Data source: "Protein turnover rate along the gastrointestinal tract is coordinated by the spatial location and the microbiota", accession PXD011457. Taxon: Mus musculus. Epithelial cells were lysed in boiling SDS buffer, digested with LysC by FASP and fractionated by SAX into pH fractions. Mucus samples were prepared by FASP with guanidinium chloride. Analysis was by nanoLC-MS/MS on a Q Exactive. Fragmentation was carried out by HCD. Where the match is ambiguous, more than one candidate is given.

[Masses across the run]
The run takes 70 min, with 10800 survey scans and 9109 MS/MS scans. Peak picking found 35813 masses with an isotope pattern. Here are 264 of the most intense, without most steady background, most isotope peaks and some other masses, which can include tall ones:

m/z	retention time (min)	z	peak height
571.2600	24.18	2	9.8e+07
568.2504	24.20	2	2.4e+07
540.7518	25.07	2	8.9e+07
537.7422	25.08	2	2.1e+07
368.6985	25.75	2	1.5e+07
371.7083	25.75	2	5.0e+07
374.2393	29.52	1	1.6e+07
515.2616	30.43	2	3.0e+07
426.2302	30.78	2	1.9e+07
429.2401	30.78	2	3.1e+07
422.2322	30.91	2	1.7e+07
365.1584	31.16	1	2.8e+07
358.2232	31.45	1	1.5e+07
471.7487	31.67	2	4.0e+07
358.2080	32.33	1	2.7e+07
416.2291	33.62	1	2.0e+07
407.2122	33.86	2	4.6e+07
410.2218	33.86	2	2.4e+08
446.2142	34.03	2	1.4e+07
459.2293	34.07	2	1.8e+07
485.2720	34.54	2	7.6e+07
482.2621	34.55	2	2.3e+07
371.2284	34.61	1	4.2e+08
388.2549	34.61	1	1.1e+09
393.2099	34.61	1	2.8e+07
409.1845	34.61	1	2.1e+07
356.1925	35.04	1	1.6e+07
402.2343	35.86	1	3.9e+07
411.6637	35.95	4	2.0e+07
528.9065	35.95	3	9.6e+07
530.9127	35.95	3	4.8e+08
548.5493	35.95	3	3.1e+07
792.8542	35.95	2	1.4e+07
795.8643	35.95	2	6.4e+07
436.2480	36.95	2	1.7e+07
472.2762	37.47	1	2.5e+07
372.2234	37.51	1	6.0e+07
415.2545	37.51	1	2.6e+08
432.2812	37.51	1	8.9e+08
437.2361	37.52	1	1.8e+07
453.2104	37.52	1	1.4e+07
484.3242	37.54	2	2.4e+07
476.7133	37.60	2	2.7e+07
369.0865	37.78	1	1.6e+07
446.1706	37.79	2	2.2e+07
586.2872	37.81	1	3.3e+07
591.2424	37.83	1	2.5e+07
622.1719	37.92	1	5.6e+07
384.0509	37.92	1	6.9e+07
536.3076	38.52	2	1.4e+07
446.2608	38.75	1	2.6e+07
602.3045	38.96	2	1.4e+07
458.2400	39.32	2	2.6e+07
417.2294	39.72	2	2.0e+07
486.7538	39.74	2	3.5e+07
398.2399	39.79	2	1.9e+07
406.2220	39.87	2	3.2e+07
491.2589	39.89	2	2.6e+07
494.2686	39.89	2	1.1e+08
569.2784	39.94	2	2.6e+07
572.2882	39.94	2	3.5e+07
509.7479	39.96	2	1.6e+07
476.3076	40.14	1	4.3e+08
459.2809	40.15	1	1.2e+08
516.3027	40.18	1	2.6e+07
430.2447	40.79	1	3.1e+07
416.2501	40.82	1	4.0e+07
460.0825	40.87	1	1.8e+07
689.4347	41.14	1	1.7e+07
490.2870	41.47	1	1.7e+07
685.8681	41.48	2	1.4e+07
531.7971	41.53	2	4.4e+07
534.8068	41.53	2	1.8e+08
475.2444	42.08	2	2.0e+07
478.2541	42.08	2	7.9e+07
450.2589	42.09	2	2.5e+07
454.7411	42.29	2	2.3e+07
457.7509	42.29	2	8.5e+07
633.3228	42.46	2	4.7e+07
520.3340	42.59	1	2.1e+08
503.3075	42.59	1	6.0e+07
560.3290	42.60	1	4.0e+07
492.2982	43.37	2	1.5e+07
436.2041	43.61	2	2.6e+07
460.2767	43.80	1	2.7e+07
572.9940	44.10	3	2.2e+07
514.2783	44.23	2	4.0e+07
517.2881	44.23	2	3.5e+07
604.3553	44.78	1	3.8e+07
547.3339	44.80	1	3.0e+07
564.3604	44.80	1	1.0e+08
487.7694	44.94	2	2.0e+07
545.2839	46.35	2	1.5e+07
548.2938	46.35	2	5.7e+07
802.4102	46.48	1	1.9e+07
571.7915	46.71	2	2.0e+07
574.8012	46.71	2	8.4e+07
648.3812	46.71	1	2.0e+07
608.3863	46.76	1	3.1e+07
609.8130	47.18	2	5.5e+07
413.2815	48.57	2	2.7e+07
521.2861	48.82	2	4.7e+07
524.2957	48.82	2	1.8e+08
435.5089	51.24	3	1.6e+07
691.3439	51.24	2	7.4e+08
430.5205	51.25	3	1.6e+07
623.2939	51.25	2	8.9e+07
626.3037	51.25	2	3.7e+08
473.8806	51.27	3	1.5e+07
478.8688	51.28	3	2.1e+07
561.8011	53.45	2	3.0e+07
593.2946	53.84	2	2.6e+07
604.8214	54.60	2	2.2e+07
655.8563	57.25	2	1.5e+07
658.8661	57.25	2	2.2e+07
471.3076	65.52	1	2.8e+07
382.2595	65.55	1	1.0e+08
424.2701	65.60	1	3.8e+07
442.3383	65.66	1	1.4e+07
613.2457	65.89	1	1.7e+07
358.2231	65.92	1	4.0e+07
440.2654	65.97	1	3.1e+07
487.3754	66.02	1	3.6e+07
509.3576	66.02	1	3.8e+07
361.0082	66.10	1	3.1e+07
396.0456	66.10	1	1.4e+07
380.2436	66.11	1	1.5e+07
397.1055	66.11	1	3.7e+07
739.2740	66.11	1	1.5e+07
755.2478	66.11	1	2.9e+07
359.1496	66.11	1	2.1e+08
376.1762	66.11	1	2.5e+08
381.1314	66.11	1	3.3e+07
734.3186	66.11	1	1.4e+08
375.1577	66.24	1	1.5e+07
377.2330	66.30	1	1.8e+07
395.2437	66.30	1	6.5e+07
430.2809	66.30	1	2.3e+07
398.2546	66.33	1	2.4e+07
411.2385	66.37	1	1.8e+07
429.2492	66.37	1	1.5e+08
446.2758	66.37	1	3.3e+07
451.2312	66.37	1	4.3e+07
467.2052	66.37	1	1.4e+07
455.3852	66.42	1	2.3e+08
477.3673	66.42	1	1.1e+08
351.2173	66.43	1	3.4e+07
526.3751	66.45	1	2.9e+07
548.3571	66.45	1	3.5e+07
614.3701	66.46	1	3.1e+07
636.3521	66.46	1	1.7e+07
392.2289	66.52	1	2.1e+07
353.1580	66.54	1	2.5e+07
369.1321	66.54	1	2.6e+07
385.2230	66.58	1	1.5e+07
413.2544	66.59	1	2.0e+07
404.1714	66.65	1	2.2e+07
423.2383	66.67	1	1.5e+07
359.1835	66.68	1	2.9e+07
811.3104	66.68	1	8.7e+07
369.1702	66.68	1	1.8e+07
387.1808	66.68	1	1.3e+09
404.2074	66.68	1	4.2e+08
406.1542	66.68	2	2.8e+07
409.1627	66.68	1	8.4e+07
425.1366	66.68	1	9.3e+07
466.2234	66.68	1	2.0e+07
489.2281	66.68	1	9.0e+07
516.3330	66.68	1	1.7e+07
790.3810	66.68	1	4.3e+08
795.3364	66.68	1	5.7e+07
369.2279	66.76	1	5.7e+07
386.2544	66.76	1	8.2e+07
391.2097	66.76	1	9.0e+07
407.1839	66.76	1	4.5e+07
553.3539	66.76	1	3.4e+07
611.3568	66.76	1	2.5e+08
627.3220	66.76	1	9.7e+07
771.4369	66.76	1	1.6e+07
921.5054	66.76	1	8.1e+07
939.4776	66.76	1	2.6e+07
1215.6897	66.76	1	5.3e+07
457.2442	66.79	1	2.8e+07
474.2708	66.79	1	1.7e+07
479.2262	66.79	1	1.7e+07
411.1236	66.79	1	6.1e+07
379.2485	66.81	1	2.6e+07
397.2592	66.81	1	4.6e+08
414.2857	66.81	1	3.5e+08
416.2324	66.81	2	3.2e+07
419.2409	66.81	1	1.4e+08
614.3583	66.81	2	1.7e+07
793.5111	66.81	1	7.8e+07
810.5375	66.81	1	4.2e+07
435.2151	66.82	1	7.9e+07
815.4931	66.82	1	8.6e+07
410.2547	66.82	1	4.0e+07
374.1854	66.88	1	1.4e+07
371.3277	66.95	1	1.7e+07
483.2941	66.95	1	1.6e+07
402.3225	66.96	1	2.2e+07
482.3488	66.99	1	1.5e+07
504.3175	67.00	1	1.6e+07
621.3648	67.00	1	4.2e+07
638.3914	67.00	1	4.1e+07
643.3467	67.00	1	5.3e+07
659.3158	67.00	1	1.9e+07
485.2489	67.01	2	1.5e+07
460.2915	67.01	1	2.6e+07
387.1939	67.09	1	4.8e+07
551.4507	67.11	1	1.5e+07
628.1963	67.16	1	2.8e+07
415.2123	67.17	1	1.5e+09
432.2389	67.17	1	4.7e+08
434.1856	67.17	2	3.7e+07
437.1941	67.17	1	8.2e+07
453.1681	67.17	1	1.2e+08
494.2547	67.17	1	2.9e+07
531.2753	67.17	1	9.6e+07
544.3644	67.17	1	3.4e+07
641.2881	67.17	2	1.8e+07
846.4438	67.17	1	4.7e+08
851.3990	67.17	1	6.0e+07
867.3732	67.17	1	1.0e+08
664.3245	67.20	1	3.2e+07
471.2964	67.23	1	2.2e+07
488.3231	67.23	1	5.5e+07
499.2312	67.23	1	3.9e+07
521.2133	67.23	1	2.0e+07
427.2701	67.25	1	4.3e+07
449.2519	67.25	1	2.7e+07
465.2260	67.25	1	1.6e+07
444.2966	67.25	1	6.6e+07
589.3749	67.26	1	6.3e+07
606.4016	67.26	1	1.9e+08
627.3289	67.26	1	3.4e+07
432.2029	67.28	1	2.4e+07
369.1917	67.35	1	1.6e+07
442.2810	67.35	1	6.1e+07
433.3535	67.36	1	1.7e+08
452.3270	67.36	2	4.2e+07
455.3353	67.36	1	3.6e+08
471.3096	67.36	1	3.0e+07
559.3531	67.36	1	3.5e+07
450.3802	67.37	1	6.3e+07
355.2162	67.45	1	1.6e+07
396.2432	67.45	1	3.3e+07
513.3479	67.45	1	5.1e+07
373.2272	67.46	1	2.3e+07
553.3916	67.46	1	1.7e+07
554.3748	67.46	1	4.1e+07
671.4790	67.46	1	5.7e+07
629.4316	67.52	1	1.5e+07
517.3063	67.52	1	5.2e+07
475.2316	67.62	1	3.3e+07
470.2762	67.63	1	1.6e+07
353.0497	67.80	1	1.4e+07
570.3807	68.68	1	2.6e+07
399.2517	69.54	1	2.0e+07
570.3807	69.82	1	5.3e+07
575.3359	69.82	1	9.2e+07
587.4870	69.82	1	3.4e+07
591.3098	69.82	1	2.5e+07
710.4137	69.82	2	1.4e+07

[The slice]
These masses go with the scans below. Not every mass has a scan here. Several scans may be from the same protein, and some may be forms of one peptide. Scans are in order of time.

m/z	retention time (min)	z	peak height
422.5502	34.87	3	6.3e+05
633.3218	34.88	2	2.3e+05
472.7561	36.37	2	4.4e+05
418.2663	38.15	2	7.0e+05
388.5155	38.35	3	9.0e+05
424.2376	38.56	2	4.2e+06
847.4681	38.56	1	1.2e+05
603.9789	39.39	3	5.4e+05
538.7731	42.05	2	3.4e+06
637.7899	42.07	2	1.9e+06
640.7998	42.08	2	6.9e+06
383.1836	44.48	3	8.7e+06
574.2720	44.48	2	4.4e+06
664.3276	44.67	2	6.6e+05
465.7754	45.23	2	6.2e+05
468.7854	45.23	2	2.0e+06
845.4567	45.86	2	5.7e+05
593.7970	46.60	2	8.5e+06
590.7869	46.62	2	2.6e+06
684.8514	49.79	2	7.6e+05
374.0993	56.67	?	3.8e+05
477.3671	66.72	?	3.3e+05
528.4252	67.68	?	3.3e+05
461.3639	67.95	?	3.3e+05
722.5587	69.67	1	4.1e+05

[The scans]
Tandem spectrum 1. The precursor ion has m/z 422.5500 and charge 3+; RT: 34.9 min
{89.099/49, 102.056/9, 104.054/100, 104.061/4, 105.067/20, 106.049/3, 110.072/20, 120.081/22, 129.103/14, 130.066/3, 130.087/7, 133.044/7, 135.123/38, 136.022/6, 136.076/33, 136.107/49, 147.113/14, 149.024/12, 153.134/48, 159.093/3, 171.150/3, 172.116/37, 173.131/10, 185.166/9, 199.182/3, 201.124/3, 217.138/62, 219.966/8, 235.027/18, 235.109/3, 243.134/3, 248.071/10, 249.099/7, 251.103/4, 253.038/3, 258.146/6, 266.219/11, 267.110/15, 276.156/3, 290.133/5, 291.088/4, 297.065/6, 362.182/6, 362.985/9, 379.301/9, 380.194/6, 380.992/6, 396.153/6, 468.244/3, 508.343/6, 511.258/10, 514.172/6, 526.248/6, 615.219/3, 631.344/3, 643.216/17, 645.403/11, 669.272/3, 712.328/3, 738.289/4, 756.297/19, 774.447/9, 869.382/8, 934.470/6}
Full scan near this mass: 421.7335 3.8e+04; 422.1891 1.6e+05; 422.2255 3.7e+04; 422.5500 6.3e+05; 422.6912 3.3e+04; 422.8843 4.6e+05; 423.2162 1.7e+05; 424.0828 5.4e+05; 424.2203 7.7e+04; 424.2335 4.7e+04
Top hit: MLSC[+57.0215]EHELLK[+6.0201]
Conf.: 99%
Lower-ranked matches: -
Source protein: Cysteine-rich secretory protein 1 (Crisp1, Q03401)
Ions assigned:
- 153.134: y1
- 266.219: y2
- 379.301: y3
- 508.343: y4
- 645.403: y5
- 774.447: y6
- 934.470: y7
- 511.258: y8²⁺
- 135.123: y1-H2O
- 136.107: y1-NH3
- 217.138: a2
- 201.124: internal LS
- 243.134: internal EL
- 248.071: internal SC[+57.0215]
- 249.099: internal EH-H2O
- 267.110: internal EH
- 362.182: internal HEL-H2O
- 380.194: internal HEL
- 396.153: internal EHE
- 514.172: internal SC[+57.0215]EH
- 102.056: imm. E
- 104.054: imm. M
- 110.072: imm. H
- 133.044: imm. C(cam)

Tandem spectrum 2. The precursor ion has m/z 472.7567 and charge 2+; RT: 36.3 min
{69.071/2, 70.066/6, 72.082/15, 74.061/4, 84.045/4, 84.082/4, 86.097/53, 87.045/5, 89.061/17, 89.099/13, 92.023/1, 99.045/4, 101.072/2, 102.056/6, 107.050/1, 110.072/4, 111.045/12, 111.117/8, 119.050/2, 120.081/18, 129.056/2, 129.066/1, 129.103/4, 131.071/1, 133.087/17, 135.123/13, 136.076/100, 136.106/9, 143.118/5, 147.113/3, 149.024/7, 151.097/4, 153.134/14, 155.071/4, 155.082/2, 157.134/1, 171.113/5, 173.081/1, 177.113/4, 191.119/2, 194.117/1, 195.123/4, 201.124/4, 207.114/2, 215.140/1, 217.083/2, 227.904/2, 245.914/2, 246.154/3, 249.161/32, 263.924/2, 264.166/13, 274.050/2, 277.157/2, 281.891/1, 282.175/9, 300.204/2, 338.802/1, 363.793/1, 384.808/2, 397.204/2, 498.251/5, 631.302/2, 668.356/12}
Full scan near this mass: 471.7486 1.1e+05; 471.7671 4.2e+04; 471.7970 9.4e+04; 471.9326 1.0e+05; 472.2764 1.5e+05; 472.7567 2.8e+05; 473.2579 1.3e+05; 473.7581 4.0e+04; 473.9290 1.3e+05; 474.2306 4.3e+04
Top hit: LYGLTDEK[+6.0201]
Conf.: 99%
Lower-ranked matches: -
Source protein: Isoform 2 of cAMP and cAMP-inhibited cGMP 3',5'-cyclic phosphodiesterase 10A (Pde10a, Q8CA95-2)
Ions assigned:
- 153.134: y1
- 282.175: y2
- 397.204: y3
- 498.251: y4
- 668.356: y6
- 277.157: b2
- 135.123: y1-H2O
- 136.106: y1-NH3
- 264.166: y2-H2O
- 249.161: a2
- 143.118: internal GL-CO
- 171.113: internal GL
- 215.140: internal LT
- 217.083: internal TD
- 74.061: imm. T
- 84.045: imm. E-H2O
- 86.097: imm. L/I
- 102.056: imm. E
- 136.076: imm. Y

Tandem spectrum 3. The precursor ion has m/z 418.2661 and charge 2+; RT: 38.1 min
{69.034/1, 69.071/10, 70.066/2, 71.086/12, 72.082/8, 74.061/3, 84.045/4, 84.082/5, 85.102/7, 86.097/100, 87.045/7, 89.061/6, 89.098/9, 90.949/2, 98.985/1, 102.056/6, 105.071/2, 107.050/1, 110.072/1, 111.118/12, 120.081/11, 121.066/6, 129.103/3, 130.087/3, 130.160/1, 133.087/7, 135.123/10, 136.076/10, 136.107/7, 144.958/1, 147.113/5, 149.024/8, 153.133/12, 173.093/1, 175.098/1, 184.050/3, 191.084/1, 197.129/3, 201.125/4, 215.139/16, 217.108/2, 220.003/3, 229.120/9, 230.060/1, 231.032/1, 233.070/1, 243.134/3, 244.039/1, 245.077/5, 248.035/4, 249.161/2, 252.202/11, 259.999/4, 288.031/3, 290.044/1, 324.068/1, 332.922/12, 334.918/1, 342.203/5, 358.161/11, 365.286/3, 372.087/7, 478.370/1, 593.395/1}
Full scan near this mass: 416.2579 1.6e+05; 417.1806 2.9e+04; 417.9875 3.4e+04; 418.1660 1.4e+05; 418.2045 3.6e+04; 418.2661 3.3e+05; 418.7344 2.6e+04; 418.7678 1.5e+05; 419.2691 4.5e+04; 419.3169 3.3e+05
Top hit: LEDLIVK[+6.0201]
Conf.: 98%
Lower-ranked matches: -
Source protein: Acetyl-CoA acetyltransferase, mitochondrial (Acat1, Q8QZT1)
Ions assigned:
- 153.133: y1
- 252.202: y2
- 365.286: y3
- 478.370: y4
- 593.395: y5
- 243.134: b2
- 358.161: b3
- 135.123: y1-H2O
- 136.107: y1-NH3
- 215.139: a2
- 201.125: internal DL-CO
- 229.120: internal DL
- 245.077: internal ED
- 342.203: internal DLI
- 72.082: imm. V
- 84.045: imm. E-H2O
- 86.097: imm. L/I
- 102.056: imm. E

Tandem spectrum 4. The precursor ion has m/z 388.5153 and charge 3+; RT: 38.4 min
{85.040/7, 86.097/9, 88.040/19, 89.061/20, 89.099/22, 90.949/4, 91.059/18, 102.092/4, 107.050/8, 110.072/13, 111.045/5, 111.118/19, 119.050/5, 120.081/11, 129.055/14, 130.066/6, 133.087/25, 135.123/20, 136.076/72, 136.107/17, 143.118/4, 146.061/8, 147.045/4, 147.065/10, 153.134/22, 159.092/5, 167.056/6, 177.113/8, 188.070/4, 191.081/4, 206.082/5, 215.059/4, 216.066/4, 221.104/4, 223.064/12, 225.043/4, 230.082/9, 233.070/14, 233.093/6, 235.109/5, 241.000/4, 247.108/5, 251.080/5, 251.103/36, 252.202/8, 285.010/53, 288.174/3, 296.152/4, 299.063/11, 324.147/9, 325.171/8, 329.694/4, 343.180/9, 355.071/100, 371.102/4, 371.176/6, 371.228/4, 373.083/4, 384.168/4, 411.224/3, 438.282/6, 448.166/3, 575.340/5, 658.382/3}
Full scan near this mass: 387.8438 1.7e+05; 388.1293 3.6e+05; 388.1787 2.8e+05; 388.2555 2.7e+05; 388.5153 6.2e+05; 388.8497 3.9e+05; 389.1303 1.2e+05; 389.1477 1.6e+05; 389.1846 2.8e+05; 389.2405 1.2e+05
Top hit: DYYM[+15.9949]HWVK[+6.0201]
Conf.: 55%
Lower-ranked matches: -
Source protein: a variant or close relative of Igh protein (Igh, Q91WR1), if the peptide is right
Ions assigned:
- 153.134: y1
- 252.202: y2
- 438.282: y3
- 575.340: y4
- 288.174: y4²⁺
- 135.123: y1-H2O
- 136.107: y1-NH3
- 658.382: y5-CH4SO
- 88.040: a1
- 251.103: a2
- 448.166: internal YM[+15.9949]H
- 110.072: imm. H
- 136.076: imm. Y
- 159.092: imm. W

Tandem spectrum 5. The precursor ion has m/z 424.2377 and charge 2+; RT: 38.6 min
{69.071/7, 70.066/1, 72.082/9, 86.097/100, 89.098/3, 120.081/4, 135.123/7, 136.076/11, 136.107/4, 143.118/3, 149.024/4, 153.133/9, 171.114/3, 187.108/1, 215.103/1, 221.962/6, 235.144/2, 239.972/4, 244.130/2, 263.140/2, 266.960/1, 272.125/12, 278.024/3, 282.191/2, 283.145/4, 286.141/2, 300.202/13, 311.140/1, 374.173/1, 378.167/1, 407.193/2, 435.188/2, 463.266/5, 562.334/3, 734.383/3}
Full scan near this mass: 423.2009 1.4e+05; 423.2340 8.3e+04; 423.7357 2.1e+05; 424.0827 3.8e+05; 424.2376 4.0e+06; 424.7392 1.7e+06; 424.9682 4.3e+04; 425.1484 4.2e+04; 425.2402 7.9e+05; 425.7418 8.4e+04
Top hit: IGVDYFK[+6.0201]
Conf.: 95%
Lower-ranked matches: -
Source protein: Tetratricopeptide repeat protein 14 (Ttc14, Q9CSP9)
Ions assigned:
- 153.133: y1
- 300.202: y2
- 463.266: y3
- 734.383: y6
- 171.114: b2
- 135.123: y1-H2O
- 136.107: y1-NH3
- 282.191: y2-H2O
- 143.118: a2
- 187.108: internal VD-CO
- 215.103: internal VD
- 272.125: internal GVD
- 283.145: internal YF-CO
- 311.140: internal YF
- 378.167: internal VDY
- 435.188: internal GVDY
- 72.082: imm. V
- 86.097: imm. L/I
- 120.081: imm. F
- 136.076: imm. Y

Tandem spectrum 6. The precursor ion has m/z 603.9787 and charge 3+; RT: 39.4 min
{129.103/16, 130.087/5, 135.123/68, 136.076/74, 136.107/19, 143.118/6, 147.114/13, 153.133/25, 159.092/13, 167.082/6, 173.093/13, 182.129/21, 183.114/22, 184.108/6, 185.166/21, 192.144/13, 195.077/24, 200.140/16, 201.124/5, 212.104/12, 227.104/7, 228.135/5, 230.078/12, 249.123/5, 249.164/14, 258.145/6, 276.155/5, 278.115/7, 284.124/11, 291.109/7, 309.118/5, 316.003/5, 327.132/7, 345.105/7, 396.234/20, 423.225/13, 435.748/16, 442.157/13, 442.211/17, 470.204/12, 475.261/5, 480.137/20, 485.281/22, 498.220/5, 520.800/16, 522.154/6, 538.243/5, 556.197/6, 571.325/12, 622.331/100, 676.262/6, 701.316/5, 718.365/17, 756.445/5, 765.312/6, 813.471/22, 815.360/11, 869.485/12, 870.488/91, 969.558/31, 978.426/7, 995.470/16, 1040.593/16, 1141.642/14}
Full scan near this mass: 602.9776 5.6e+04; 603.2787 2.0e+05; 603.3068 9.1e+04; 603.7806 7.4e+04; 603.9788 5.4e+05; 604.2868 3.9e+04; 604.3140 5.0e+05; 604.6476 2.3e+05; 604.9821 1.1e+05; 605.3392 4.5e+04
Top hit: NPNDDLTAVGGK[+6.0201]PEGWK[+6.0201]
Conf.: 99%
Lower-ranked matches: -
Source protein: Mucin-2 (Fcgbp, E9Q9C6)
Ions assigned:
- 153.133: y1
- 396.234: y3
- 622.331: y5
- 756.445: y6
- 813.471: y7
- 870.488: y8
- 435.748: y8²⁺
- 969.558: y9
- 485.281: y9²⁺
- 1040.593: y10
- 520.800: y10²⁺
- 1141.642: y11
- 571.325: y11²⁺
- 212.104: b2
- 556.197: b5
- 135.123: y1-H2O
- 136.107: y1-NH3
- 195.077: b2-NH3
- 309.118: b3-NH3
- 184.108: a2
- 173.093: internal TA
- 192.144: internal GK[+6.0201]
- 227.104: internal PE
- 228.135: internal AVG
- 230.078: internal ND
- 249.164: internal GGK[+6.0201]
- 284.124: internal PEG
- 327.132: internal PND
- 345.105: internal NDD
- 442.157: internal PNDD
- 470.204: internal PEGW
- 159.092: imm. W

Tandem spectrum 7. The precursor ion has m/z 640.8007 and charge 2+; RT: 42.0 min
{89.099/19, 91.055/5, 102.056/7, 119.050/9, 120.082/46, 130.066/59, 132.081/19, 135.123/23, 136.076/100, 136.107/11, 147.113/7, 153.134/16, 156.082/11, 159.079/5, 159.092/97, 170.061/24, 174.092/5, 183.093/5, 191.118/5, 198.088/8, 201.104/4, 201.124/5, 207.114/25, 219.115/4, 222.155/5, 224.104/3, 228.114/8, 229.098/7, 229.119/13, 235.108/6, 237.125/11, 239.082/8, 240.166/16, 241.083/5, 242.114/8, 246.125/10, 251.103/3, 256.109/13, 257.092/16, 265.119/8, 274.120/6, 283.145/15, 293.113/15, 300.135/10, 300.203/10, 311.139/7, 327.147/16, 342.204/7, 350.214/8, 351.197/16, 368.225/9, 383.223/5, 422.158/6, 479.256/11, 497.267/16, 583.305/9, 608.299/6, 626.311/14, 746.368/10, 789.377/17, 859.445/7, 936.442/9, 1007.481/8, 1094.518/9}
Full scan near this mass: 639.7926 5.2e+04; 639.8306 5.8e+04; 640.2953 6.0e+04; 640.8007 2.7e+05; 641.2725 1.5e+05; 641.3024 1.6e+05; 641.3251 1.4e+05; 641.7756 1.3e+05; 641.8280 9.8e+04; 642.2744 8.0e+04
Top hit: WSAFYEEQSK[+6.0201]
Conf.: 99%
Lower-ranked matches: -
Source protein: Angiotensin-converting enzyme 2 (Ace2, Q8R0I0)
Ions assigned:
- 153.134: y1
- 240.166: y2
- 368.225: y3
- 497.267: y4
- 626.311: y5
- 789.377: y6
- 936.442: y7
- 1007.481: y8
- 1094.518: y9
- 274.120: b2
- 135.123: y1-H2O
- 136.107: y1-NH3
- 222.155: y2-H2O
- 350.214: y3-H2O
- 351.197: y3-NH3
- 479.256: y4-H2O
- 608.299: y5-H2O
- 256.109: b2-H2O
- 327.147: b3-H2O
- 246.125: a2
- 159.079: internal SA
- 191.118: internal AF-CO
- 219.115: internal AF
- 265.119: internal YE-CO
- 283.145: internal FY-CO
- 293.113: internal YE
- 311.139: internal FY
- 422.158: internal YEE
- 102.056: imm. E
- 120.082: imm. F
- 136.076: imm. Y
- 159.092: imm. W

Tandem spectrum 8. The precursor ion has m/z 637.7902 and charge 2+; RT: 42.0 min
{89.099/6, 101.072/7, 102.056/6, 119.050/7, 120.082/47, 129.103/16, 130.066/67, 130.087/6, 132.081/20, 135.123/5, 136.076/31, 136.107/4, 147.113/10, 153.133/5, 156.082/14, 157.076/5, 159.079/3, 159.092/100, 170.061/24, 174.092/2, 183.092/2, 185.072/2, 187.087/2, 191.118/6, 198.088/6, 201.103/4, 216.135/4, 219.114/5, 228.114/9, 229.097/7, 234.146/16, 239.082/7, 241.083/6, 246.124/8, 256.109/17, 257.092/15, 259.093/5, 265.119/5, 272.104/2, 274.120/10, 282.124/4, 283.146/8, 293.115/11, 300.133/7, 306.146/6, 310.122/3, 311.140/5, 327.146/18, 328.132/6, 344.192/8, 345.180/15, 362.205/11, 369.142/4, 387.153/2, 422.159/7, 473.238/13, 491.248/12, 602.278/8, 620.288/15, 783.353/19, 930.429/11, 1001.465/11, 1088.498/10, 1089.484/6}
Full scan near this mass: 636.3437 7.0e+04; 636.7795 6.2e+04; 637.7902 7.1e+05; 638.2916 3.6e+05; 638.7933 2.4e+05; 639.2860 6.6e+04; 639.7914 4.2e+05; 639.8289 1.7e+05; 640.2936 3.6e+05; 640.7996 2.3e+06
Compared with scan 7, the neutral mass is about 6.02 Da lighter. The peaks in common include scan 7's b2. Shifted by that mass: that scan's y1 to 147.113, y2 to 234.146, y3 to 362.205, y4 to 491.248, y5 to 620.288.
Top hit: WSAFYEEQSK
Conf.: 99%
Lower-ranked matches: -
Source protein: Angiotensin-converting enzyme 2 (Ace2, Q8R0I0)
Ions assigned:
- 147.113: y1
- 234.146: y2
- 362.205: y3
- 491.248: y4
- 620.288: y5
- 783.353: y6
- 930.429: y7
- 1001.465: y8
- 1088.498: y9
- 274.120: b2
- 129.103: y1-H2O
- 130.087: y1-NH3
- 216.135: y2-H2O
- 344.192: y3-H2O
- 345.180: y3-NH3
- 473.238: y4-H2O
- 602.278: y5-H2O
- 256.109: b2-H2O
- 327.146: b3-H2O
- 246.124: a2
- 159.079: internal SA
- 191.118: internal AF-CO
- 219.114: internal AF
- 241.083: internal EE-H2O
- 259.093: internal EE
- 265.119: internal YE-CO
- 283.146: internal FY-CO
- 293.115: internal YE
- 306.146: internal SAF
- 311.140: internal FY
- 369.142: internal EEQ-H2O
- 387.153: internal EEQ
- 422.159: internal YEE
- 101.072: imm. Q
- 102.056: imm. E
- 120.082: imm. F
- 136.076: imm. Y
- 159.092: imm. W

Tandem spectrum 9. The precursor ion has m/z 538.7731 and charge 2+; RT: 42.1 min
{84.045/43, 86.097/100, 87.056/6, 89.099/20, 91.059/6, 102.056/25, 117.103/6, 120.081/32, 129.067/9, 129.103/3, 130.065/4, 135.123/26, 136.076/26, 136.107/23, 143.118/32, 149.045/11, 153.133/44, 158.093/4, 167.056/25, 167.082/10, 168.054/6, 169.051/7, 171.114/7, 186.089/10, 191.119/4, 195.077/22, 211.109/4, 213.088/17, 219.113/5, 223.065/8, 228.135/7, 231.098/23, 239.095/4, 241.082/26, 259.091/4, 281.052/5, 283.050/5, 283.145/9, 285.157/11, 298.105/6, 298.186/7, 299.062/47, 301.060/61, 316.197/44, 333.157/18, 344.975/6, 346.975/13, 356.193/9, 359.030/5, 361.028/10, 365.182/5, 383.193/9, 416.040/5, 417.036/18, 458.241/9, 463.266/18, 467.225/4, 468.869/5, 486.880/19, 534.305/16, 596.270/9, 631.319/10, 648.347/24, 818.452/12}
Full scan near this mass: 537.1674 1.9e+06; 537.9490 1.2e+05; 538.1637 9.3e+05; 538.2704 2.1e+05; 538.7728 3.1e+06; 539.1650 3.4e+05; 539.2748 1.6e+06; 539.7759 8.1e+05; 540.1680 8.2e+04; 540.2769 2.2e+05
Top hit: EEGLNAFYK[+6.0201]
Conf.: 99%
Lower-ranked matches: -
Source protein: Solute carrier family 25 member 3 (Slc25a3, Q8VEM8)
Ions assigned:
- 153.133: y1
- 316.197: y2
- 463.266: y3
- 534.305: y4
- 648.347: y5
- 818.452: y7
- 259.091: b2
- 135.123: y1-H2O
- 136.107: y1-NH3
- 298.186: y2-H2O
- 631.319: y5-NH3
- 241.082: b2-H2O
- 298.105: b3-H2O
- 596.270: b6-H2O
- 102.056: a1
- 231.098: a2
- 143.118: internal GL-CO
- 158.093: internal NA-CO
- 171.114: internal GL
- 186.089: internal NA
- 191.119: internal AF-CO
- 219.113: internal AF
- 228.135: internal LN
- 285.157: internal GLN
- 333.157: internal NAF
- 356.193: internal GLNA
- 84.045: imm. E-H2O
- 86.097: imm. L/I
- 87.056: imm. N
- 120.081: imm. F
- 136.076: imm. Y

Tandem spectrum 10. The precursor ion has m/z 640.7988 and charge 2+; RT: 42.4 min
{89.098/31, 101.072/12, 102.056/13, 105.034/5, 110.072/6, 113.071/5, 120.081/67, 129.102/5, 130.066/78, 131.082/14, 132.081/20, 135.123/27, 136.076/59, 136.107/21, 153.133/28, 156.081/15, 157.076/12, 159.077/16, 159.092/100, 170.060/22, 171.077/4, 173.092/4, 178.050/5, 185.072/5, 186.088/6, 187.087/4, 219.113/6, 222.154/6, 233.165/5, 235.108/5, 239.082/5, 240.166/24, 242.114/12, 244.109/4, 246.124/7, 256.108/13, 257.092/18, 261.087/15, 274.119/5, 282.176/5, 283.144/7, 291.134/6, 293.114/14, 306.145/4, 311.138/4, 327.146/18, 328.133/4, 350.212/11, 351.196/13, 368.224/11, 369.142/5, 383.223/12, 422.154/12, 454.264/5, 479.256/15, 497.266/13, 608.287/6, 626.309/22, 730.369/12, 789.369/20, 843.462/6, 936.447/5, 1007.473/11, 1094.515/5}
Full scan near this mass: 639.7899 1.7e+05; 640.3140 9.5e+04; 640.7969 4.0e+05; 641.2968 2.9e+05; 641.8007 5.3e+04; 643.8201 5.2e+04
The same precursor as scan 7 and at about the same time. Recurring here: scan 7's y2, y3, y4, y5, y6, y7, y8 and y9.
Top hit: WSAFYEEQSK[+6.0201]
Conf.: 99%
Lower-ranked matches: -
Source protein: Angiotensin-converting enzyme 2 (Ace2, Q8R0I0)
Ions assigned:
- 153.133: y1
- 240.166: y2
- 368.224: y3
- 497.266: y4
- 626.309: y5
- 789.369: y6
- 936.447: y7
- 1007.473: y8
- 1094.515: y9
- 274.119: b2
- 135.123: y1-H2O
- 136.107: y1-NH3
- 222.154: y2-H2O
- 350.212: y3-H2O
- 351.196: y3-NH3
- 479.256: y4-H2O
- 608.287: y5-H2O
- 256.108: b2-H2O
- 327.146: b3-H2O
- 246.124: a2
- 131.082: internal SA-CO
- 159.077: internal SA
- 219.113: internal AF
- 283.144: internal FY-CO
- 293.114: internal YE
- 306.145: internal SAF
- 311.138: internal FY
- 422.154: internal YEE
- 101.072: imm. Q
- 102.056: imm. E
- 120.081: imm. F
- 136.076: imm. Y
- 159.092: imm. W

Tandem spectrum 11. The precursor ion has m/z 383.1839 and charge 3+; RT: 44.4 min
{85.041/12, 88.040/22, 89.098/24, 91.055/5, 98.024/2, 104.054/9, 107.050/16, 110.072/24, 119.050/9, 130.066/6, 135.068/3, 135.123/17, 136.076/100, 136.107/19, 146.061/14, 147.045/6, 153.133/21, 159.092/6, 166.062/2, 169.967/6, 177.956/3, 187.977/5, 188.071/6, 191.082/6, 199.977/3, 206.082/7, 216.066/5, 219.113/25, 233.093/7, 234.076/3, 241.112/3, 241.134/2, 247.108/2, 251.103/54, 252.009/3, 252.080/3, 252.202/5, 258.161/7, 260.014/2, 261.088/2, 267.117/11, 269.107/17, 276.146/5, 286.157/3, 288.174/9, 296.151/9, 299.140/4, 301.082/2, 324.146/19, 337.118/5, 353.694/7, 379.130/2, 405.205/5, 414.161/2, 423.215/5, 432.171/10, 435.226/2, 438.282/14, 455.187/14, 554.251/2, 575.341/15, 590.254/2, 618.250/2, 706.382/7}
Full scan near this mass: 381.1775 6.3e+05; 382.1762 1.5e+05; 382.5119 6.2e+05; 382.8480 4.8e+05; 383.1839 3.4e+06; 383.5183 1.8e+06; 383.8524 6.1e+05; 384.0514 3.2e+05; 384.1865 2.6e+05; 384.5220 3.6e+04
Top hit: DYYMHWVK[+6.0201]
Conf.: 99%
Lower-ranked matches: -
Source protein: a variant or close relative of Igh protein (Igh, Q91WR1)
Ions assigned:
- 153.133: y1
- 252.202: y2
- 438.282: y3
- 575.341: y4
- 288.174: y4²⁺
- 706.382: y5
- 353.694: y5²⁺
- 435.226: y6²⁺
- 135.123: y1-H2O
- 136.107: y1-NH3
- 261.088: b2-H2O
- 88.040: a1
- 251.103: a2
- 241.112: internal MH-CO
- 258.161: internal WV-CO
- 269.107: internal MH
- 286.157: internal WV
- 296.151: internal HW-CO
- 324.146: internal HW
- 423.215: internal HWV
- 432.171: internal YMH
- 455.187: internal MHW
- 554.251: internal MHWV
- 618.250: internal YMHW
- 104.054: imm. M
- 110.072: imm. H
- 136.076: imm. Y
- 159.092: imm. W

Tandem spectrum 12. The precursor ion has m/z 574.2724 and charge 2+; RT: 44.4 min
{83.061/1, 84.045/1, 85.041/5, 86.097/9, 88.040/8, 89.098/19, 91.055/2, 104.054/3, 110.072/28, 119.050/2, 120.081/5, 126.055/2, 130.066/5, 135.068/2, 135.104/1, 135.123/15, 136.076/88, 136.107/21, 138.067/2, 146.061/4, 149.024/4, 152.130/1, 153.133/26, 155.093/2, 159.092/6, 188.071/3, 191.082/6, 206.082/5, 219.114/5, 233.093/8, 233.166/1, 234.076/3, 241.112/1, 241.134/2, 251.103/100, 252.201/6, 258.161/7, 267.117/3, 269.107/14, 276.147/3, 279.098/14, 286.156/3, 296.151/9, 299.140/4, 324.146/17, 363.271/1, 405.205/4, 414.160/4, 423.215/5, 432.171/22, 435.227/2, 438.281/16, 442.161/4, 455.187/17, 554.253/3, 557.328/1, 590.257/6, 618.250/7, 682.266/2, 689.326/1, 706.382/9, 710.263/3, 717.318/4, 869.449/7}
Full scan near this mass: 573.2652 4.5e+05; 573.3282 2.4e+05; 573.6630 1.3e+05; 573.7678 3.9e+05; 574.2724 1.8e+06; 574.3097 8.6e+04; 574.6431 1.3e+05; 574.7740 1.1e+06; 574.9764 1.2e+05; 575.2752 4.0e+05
The same neutral mass as scan 11, at another charge and at about the same time. Recurring here: scan 11's y1, y2, y3, y5 and y6²⁺.
Top hit: DYYMHWVK[+6.0201]
Conf.: 98%
Lower-ranked matches: -
Source protein: a variant or close relative of Igh protein (Igh, Q91WR1)
Ions assigned:
- 153.133: y1
- 252.201: y2
- 438.281: y3
- 706.382: y5
- 869.449: y6
- 435.227: y6²⁺
- 279.098: b2
- 442.161: b3
- 710.263: b5
- 135.123: y1-H2O
- 136.107: y1-NH3
- 557.328: y4-H2O
- 88.040: a1
- 251.103: a2
- 682.266: a5
- 241.112: internal MH-CO
- 258.161: internal WV-CO
- 269.107: internal MH
- 286.156: internal WV
- 296.151: internal HW-CO
- 324.146: internal HW
- 423.215: internal HWV
- 432.171: internal YMH
- 455.187: internal MHW
- 554.253: internal MHWV
- 618.250: internal YMHW
- 104.054: imm. M
- 110.072: imm. H
- 136.076: imm. Y
- 159.092: imm. W

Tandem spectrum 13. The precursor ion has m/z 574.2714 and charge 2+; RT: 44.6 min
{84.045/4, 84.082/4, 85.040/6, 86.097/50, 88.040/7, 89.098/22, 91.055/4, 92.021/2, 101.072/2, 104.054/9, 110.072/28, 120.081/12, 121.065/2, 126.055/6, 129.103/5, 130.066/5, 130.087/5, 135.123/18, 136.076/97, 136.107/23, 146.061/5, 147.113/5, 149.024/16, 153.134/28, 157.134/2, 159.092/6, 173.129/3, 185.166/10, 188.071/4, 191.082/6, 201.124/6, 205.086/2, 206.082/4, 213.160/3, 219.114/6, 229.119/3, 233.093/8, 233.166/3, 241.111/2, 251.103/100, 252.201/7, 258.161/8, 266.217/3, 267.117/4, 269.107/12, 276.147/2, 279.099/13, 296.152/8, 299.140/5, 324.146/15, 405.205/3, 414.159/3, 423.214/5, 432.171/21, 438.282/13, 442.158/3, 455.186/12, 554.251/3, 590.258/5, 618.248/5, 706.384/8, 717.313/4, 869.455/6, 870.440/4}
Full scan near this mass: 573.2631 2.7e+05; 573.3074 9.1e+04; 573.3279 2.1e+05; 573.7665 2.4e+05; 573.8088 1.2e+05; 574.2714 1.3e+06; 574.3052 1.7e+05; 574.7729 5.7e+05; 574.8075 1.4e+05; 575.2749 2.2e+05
The same neutral mass as scan 11, in a different charge state and at about the same time. Shared peaks include scan 11's y1, y2, y3 and y5.
Top hit: DYYMHWVK[+6.0201]
Conf.: 98%
Lower-ranked matches: -
Source protein: a variant or close relative of Igh protein (Igh, Q91WR1)
Ions assigned:
- 153.134: y1
- 252.201: y2
- 438.282: y3
- 706.384: y5
- 869.455: y6
- 279.099: b2
- 442.158: b3
- 135.123: y1-H2O
- 136.107: y1-NH3
- 88.040: a1
- 251.103: a2
- 241.111: internal MH-CO
- 269.107: internal MH
- 296.152: internal HW-CO
- 324.146: internal HW
- 423.214: internal HWV
- 432.171: internal YMH
- 455.186: internal MHW
- 618.248: internal YMHW
- 104.054: imm. M
- 110.072: imm. H
- 136.076: imm. Y
- 159.092: imm. W

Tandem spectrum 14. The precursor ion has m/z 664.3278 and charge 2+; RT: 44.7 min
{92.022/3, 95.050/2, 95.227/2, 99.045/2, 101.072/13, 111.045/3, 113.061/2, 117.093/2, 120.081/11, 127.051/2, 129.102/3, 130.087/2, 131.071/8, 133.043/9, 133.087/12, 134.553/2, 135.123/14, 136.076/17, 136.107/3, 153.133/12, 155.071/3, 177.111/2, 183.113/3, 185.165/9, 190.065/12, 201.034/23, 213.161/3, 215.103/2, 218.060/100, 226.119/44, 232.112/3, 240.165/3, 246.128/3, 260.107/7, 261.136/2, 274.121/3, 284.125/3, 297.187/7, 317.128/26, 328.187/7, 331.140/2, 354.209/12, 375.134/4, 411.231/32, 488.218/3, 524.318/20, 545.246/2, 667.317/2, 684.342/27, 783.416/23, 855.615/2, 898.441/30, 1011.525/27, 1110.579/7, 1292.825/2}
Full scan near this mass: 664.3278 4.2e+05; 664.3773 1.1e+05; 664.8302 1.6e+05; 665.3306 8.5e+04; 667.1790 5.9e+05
Top hit: GC[+57.0215]VLDVC[+57.0215]LGGGSK[+6.0201]
Conf.: 99%
Lower-ranked matches: -
Source protein: Mucin-2 (Fcgbp, E9Q9C6)
Ions assigned:
- 153.133: y1
- 240.165: y2
- 297.187: y3
- 354.209: y4
- 411.231: y5
- 524.318: y6
- 684.342: y7
- 783.416: y8
- 898.441: y9
- 1011.525: y10
- 218.060: b2
- 317.128: b3
- 545.246: b5
- 135.123: y1-H2O
- 136.107: y1-NH3
- 667.317: y7-NH3
- 190.065: a2
- 185.165: internal VL-CO
- 213.161: internal VL
- 215.103: internal DV
- 232.112: internal C[+57.0215]V-CO
- 246.128: internal C[+57.0215]L-CO
- 260.107: internal C[+57.0215]V
- 274.121: internal C[+57.0215]L
- 328.187: internal VLD
- 375.134: internal DVC[+57.0215]
- 488.218: internal C[+57.0215]VLD
- 133.043: imm. C(cam)

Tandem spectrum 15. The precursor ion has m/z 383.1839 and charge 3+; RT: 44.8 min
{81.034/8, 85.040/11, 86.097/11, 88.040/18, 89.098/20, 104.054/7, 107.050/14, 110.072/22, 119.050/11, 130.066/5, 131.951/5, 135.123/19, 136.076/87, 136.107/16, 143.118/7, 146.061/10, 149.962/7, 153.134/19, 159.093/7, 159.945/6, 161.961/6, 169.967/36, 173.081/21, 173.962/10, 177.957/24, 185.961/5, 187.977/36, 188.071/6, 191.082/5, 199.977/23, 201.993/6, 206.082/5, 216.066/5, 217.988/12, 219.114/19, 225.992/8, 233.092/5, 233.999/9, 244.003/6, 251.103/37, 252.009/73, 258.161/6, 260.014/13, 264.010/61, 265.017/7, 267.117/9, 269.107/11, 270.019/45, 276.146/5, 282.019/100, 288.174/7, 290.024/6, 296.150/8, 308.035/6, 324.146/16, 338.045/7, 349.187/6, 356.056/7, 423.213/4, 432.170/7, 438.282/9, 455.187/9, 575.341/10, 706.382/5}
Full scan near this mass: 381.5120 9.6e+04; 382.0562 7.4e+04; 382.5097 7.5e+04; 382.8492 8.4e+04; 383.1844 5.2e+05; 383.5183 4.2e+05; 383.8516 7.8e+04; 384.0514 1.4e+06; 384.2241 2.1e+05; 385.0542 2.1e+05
Same precursor as scan 11 and at about the same time. The peaks in common include scan 11's y1, y3, y4, y4²⁺ and y5.
Top hit: DYYMHWVK[+6.0201]
Conf.: 65%
Lower-ranked matches: -
Source protein: a variant or close relative of Igh protein (Igh, Q91WR1), if the peptide is right
Ions assigned:
- 153.134: y1
- 438.282: y3
- 575.341: y4
- 288.174: y4²⁺
- 706.382: y5
- 135.123: y1-H2O
- 136.107: y1-NH3
- 88.040: a1
- 251.103: a2
- 423.213: internal HWV
- 432.170: internal YMH
- 455.187: internal MHW
- 104.054: imm. M
- 110.072: imm. H
- 136.076: imm. Y
- 159.093: imm. W

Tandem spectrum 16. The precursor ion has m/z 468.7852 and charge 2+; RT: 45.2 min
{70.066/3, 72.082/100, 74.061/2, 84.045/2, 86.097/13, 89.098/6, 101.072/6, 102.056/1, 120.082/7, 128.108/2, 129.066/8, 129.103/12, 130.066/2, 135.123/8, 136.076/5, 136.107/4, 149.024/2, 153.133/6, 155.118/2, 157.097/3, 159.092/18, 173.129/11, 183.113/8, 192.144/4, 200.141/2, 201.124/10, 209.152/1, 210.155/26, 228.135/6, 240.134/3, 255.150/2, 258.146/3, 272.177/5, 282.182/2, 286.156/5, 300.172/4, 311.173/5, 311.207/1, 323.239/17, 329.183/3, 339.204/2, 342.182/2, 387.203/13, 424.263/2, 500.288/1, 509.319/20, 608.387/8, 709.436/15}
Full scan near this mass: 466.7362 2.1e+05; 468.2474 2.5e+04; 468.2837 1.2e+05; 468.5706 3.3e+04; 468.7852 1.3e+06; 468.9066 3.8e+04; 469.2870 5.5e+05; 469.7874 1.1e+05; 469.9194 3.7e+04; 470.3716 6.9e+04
Top hit: AGVTVWLGK[+6.0201]
Conf.: 99%
Lower-ranked matches: -
Source protein: Mucin-2 (Fcgbp, E9Q9C6)
Ions assigned:
- 153.133: y1
- 210.155: y2
- 323.239: y3
- 509.319: y4
- 608.387: y5
- 709.436: y6
- 129.066: b2
- 228.135: b3
- 329.183: b4
- 135.123: y1-H2O
- 136.107: y1-NH3
- 192.144: y2-H2O
- 424.263: y8-H2O²⁺
- 311.173: b4-H2O
- 101.072: a2
- 200.141: a3
- 129.103: internal GV-CO
- 157.097: internal GV
- 173.129: internal VT-CO
- 183.113: internal VT-H2O
- 201.124: internal VT
- 240.134: internal GVT-H2O
- 258.146: internal GVT
- 272.177: internal WL-CO
- 286.156: internal VW
- 300.172: internal WL
- 387.203: internal TVW
- 500.288: internal TVWL
- 72.082: imm. V
- 74.061: imm. T
- 86.097: imm. L/I
- 159.092: imm. W

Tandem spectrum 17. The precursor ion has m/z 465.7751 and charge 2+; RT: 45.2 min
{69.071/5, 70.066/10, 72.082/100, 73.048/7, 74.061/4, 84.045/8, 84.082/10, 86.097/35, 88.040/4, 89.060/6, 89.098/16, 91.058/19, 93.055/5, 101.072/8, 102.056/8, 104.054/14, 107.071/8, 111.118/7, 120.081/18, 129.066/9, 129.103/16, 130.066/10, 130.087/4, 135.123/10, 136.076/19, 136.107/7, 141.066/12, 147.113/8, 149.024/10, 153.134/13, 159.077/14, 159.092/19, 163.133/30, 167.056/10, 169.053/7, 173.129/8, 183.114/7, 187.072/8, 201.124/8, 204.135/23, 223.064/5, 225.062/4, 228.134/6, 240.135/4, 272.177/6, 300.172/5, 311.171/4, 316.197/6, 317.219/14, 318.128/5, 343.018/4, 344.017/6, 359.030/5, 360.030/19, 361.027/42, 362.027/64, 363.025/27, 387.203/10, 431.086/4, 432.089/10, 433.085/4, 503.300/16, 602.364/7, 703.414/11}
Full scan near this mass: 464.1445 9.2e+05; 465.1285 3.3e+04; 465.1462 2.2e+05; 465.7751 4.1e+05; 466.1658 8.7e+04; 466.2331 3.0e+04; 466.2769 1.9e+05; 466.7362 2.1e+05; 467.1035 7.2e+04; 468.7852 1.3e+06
Relative to scan 16, this peptide measures about 6.02 Da lighter. The peaks in common include that scan's b2 and b3. Shifted by that mass: scan 16's y1 to 147.113, y2 to 204.135, y3 to 317.219, y4 to 503.300, y5 to 602.364.
Top hit: AGVTVWLGK
Conf.: 99%
Lower-ranked matches: -
Source protein: Mucin-2 (Fcgbp, E9Q9C6)
Ions assigned:
- 147.113: y1
- 204.135: y2
- 317.219: y3
- 503.300: y4
- 602.364: y5
- 703.414: y6
- 129.066: b2
- 228.134: b3
- 129.103: y1-H2O
- 130.087: y1-NH3
- 311.171: b4-H2O
- 101.072: a2
- 387.203: internal TVW
- 72.082: imm. V
- 74.061: imm. T
- 84.082: imm. K-NH3
- 86.097: imm. L/I
- 159.092: imm. W

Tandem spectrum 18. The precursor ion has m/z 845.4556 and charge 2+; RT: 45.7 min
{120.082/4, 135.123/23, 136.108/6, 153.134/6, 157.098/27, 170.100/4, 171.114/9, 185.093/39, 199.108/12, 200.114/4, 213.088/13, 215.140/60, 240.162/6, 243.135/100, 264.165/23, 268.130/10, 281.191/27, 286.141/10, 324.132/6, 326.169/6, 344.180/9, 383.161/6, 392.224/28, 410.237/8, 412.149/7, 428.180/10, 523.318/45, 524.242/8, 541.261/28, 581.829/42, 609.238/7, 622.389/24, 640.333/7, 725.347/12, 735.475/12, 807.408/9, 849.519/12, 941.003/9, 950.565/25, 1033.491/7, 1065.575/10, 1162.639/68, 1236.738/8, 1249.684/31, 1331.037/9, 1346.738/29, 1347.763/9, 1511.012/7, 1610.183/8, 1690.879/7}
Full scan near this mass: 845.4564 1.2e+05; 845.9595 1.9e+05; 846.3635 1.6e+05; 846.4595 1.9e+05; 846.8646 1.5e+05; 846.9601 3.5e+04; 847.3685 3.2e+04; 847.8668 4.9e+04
Top hit: LETPSPDTNLVLEQK[+6.0201]
Conf.: 99%
Lower-ranked matches: -
Source protein: EP1 (Lypd8l, Q6YI28)
Ions assigned:
- 153.134: y1
- 281.191: y2
- 410.237: y3
- 523.318: y4
- 622.389: y5
- 735.475: y6
- 849.519: y7
- 950.565: y8
- 1065.575: y9
- 1162.639: y10
- 581.829: y10²⁺
- 1249.684: y11
- 1346.738: y12
- 243.135: b2
- 344.180: b3
- 135.123: y1-H2O
- 136.108: y1-NH3
- 264.165: y2-NH3
- 392.224: y3-H2O
- 326.169: b3-H2O
- 215.140: a2
- 157.098: internal PS-CO
- 171.114: internal TP-CO
- 185.093: internal PS
- 199.108: internal TP
- 213.088: internal PD
- 268.130: internal TPS-H2O
- 286.141: internal TPS
- 428.180: internal PDTN
- 541.261: internal PDTNL
- 640.333: internal PDTNLV
- 200.114: internal TP isotope

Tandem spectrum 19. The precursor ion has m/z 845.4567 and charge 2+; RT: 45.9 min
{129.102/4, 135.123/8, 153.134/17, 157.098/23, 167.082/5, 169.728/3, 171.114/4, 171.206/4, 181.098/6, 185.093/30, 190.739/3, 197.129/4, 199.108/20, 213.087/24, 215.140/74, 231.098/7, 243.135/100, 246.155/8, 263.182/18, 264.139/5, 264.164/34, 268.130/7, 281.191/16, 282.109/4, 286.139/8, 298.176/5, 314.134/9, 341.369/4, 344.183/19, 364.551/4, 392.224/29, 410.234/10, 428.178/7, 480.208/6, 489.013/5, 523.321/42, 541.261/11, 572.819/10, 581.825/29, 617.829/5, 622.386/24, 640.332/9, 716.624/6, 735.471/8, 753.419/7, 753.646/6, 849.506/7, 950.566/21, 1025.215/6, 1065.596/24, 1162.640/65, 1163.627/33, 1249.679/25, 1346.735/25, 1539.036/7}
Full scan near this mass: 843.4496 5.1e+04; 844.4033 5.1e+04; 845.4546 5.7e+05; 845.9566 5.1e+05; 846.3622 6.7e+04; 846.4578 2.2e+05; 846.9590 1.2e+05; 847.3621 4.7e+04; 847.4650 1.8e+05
The same precursor as scan 18 and at about the same time. Recurring here: that scan's y6, y7, y8, y9, y10, y10²⁺, y11 and y12.
Top hit: LETPSPDTNLVLEQK[+6.0201]
Conf.: 99%
Lower-ranked matches: -
Source protein: EP1 (Lypd8l, Q6YI28)
Ions assigned:
- 153.134: y1
- 281.191: y2
- 410.234: y3
- 523.321: y4
- 622.386: y5
- 735.471: y6
- 849.506: y7
- 950.566: y8
- 1065.596: y9
- 1162.640: y10
- 581.825: y10²⁺
- 1249.679: y11
- 1346.735: y12
- 243.135: b2
- 344.183: b3
- 135.123: y1-H2O
- 263.182: y2-H2O
- 264.164: y2-NH3
- 392.224: y3-H2O
- 572.819: y10-H2O²⁺
- 215.140: a2
- 157.098: internal PS-CO
- 167.082: internal PS-H2O
- 171.114: internal TP-CO
- 181.098: internal TP-H2O
- 185.093: internal PS
- 199.108: internal TP
- 213.087: internal PD
- 231.098: internal ET
- 268.130: internal TPS-H2O
- 286.139: internal TPS
- 314.134: internal PDT
- 428.178: internal PDTN
- 541.261: internal PDTNL
- 640.332: internal PDTNLV

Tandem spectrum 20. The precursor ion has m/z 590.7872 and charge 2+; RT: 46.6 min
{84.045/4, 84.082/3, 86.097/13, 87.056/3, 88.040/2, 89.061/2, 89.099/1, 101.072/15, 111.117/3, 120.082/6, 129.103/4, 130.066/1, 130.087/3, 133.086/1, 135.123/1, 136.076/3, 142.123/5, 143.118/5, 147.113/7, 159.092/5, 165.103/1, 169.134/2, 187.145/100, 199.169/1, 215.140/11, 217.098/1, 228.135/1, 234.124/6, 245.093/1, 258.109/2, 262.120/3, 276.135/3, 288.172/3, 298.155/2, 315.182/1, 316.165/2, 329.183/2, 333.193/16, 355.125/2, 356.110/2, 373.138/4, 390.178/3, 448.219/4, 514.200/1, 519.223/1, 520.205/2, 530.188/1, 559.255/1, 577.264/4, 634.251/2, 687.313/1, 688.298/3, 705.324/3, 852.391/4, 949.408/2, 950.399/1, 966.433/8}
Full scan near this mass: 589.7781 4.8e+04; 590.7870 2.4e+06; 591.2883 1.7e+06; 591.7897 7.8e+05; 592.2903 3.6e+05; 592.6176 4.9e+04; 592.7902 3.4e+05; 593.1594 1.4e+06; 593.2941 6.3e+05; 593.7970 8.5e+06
Top hit: TINFQEDWK
Conf.: 99%
Lower-ranked matches: -
Source protein: Phospholipase B1, membrane-associated (Plb1, Q3TTY0)
Ions assigned:
- 147.113: y1
- 333.193: y2
- 448.219: y3
- 577.264: y4
- 705.324: y5
- 852.391: y6
- 966.433: y7
- 215.140: b2
- 329.183: b3
- 129.103: y1-H2O
- 130.087: y1-NH3
- 315.182: y2-H2O
- 316.165: y2-NH3
- 559.255: y4-H2O
- 687.313: y5-H2O
- 688.298: y5-NH3
- 949.408: y7-NH3
- 187.145: a2
- 228.135: internal IN
- 234.124: internal NF-CO
- 258.109: internal QE
- 262.120: internal NF
- 276.135: internal FQ
- 355.125: internal QED-H2O
- 373.138: internal QED
- 390.178: internal NFQ
- 519.223: internal NFQE
- 520.205: internal FQED
- 84.045: imm. E-H2O
- 84.082: imm. K-NH3
- 86.097: imm. L/I
- 87.056: imm. N
- 88.040: imm. D
- 101.072: imm. Q
- 120.082: imm. F
- 159.092: imm. W

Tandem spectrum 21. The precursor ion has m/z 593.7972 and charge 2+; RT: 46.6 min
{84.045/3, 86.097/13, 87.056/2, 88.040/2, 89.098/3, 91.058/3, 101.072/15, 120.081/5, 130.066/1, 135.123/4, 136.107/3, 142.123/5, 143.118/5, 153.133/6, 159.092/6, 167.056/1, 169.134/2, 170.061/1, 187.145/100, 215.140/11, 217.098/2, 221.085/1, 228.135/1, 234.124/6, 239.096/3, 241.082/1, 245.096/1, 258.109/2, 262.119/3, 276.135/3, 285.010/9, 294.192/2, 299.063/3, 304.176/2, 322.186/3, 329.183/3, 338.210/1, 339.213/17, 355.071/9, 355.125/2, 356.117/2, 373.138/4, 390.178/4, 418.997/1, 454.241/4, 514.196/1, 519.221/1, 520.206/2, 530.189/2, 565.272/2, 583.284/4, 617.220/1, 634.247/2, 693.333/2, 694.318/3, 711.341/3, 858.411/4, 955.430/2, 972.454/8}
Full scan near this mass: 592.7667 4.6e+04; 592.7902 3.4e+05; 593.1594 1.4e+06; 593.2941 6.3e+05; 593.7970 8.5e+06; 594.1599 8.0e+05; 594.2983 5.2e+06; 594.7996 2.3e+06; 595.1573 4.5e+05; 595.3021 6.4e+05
Relative to scan 20, the neutral mass is about 6.02 Da heavier. Shared peaks include that scan's b2 and b3. Shifted by that mass: that scan's y1 to 153.133, y2 to 339.213, y3 to 454.241, y4 to 583.284, y5 to 711.341.
Top hit: TINFQEDWK[+6.0201]
Conf.: 99%
Lower-ranked matches: -
Source protein: Phospholipase B1, membrane-associated (Plb1, Q3TTY0)
Ions assigned:
- 153.133: y1
- 339.213: y2
- 454.241: y3
- 583.284: y4
- 711.341: y5
- 858.411: y6
- 972.454: y7
- 215.140: b2
- 329.183: b3
- 135.123: y1-H2O
- 136.107: y1-NH3
- 322.186: y2-NH3
- 565.272: y4-H2O
- 693.333: y5-H2O
- 694.318: y5-NH3
- 955.430: y7-NH3
- 187.145: a2
- 228.135: internal IN
- 234.124: internal NF-CO
- 258.109: internal QE
- 262.119: internal NF
- 276.135: internal FQ
- 355.125: internal QED-H2O
- 373.138: internal QED
- 390.178: internal NFQ
- 519.221: internal NFQE
- 520.206: internal FQED
- 84.045: imm. E-H2O
- 86.097: imm. L/I
- 87.056: imm. N
- 88.040: imm. D
- 101.072: imm. Q
- 120.081: imm. F
- 159.092: imm. W

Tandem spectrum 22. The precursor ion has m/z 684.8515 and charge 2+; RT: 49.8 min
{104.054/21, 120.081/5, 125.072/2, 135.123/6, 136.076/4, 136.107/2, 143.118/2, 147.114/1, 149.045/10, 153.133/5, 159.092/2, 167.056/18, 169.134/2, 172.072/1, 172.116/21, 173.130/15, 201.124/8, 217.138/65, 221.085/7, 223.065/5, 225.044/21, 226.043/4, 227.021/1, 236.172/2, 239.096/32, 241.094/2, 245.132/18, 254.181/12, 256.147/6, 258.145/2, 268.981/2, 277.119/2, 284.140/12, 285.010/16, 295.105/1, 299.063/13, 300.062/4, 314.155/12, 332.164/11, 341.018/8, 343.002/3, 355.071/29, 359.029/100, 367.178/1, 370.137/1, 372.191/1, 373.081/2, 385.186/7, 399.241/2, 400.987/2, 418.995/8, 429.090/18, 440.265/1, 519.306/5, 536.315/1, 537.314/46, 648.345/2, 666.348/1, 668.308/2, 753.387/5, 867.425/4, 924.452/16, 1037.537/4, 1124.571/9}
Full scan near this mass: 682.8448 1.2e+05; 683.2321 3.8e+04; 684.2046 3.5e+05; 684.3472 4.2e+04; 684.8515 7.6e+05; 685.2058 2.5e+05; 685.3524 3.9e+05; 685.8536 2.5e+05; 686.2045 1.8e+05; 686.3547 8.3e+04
Top hit: MLSLGNSEPWTK[+6.0201]
Conf.: 99%
Lower-ranked matches: -
Source protein: Angiotensin-converting enzyme 2 (Ace2, Q8R0I0)
Ions assigned:
- 153.133: y1
- 254.181: y2
- 440.265: y3
- 537.314: y4
- 753.387: y6
- 867.425: y7
- 924.452: y8
- 1037.537: y9
- 1124.571: y10
- 245.132: b2
- 332.164: b3
- 135.123: y1-H2O
- 136.107: y1-NH3
- 236.172: y2-H2O
- 519.306: y4-H2O
- 648.345: y5-H2O
- 314.155: b3-H2O
- 217.138: a2
- 258.145: internal SLG
- 367.178: internal PWT-H2O
- 372.191: internal SLGN
- 385.186: internal PWT
- 104.054: imm. M
- 159.092: imm. W

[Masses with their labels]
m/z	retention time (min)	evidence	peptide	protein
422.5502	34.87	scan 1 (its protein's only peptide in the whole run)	MLSC[+57.0215]EHELLK[+6.0201]	Crisp1 (rests on one peptide)
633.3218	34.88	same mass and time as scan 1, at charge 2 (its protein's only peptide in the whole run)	MLSC[+57.0215]EHELLK[+6.0201]	Crisp1 (rests on one peptide)
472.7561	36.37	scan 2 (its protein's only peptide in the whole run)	LYGLTDEK[+6.0201]	Pde10a (rests on one peptide)
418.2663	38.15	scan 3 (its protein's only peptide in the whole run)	LEDLIVK[+6.0201]	Acat1 (rests on one peptide)
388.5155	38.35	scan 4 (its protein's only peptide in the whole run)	DYYM[+15.9949]HWVK[+6.0201] (uncertain)	a variant or close relative of Igh, if the peptide is right (rests on one peptide)
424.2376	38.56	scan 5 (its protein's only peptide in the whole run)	IGVDYFK[+6.0201]	Ttc14 (rests on one peptide)
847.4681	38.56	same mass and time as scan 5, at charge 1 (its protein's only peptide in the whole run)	IGVDYFK[+6.0201]	Ttc14 (rests on one peptide)
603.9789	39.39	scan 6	NPNDDLTAVGGK[+6.0201]PEGWK[+6.0201]	Fcgbp
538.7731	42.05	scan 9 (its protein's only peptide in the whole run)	EEGLNAFYK[+6.0201]	Slc25a3 (rests on one peptide)
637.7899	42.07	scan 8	WSAFYEEQSK	Ace2
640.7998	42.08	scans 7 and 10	WSAFYEEQSK[+6.0201]	Ace2
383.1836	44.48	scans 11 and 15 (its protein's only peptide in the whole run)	DYYMHWVK[+6.0201]	a variant or close relative of Igh (rests on one peptide)
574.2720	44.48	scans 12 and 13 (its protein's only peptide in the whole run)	DYYMHWVK[+6.0201]	a variant or close relative of Igh (rests on one peptide)
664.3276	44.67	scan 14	GC[+57.0215]VLDVC[+57.0215]LGGGSK[+6.0201]	Fcgbp
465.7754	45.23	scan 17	AGVTVWLGK	Fcgbp
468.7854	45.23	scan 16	AGVTVWLGK[+6.0201]	Fcgbp
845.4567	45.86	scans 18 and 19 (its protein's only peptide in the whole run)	LETPSPDTNLVLEQK[+6.0201]	Lypd8l (rests on one peptide)
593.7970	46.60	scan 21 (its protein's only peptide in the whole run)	TINFQEDWK[+6.0201]	Plb1 (rests on one peptide)
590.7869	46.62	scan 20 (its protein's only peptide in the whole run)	TINFQEDWK	Plb1 (rests on one peptide)
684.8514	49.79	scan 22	MLSLGNSEPWTK[+6.0201]	Ace2
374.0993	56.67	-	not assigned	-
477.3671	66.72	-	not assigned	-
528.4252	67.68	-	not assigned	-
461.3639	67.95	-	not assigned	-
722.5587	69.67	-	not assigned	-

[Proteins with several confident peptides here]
- Scans 6, 14, 16 and 17: 3 peptides of Mucin-2 (Fcgbp, E9Q9C6). These scans cover residues 1484-1496, 1797-1813 and 2522-2530 of its 2583 residues.
- Scans 7, 8, 10 and 22: 2 peptides of Angiotensin-converting enzyme 2 (Ace2, Q8R0I0). These scans cover residues 69-78 and 557-568 of its 805 residues.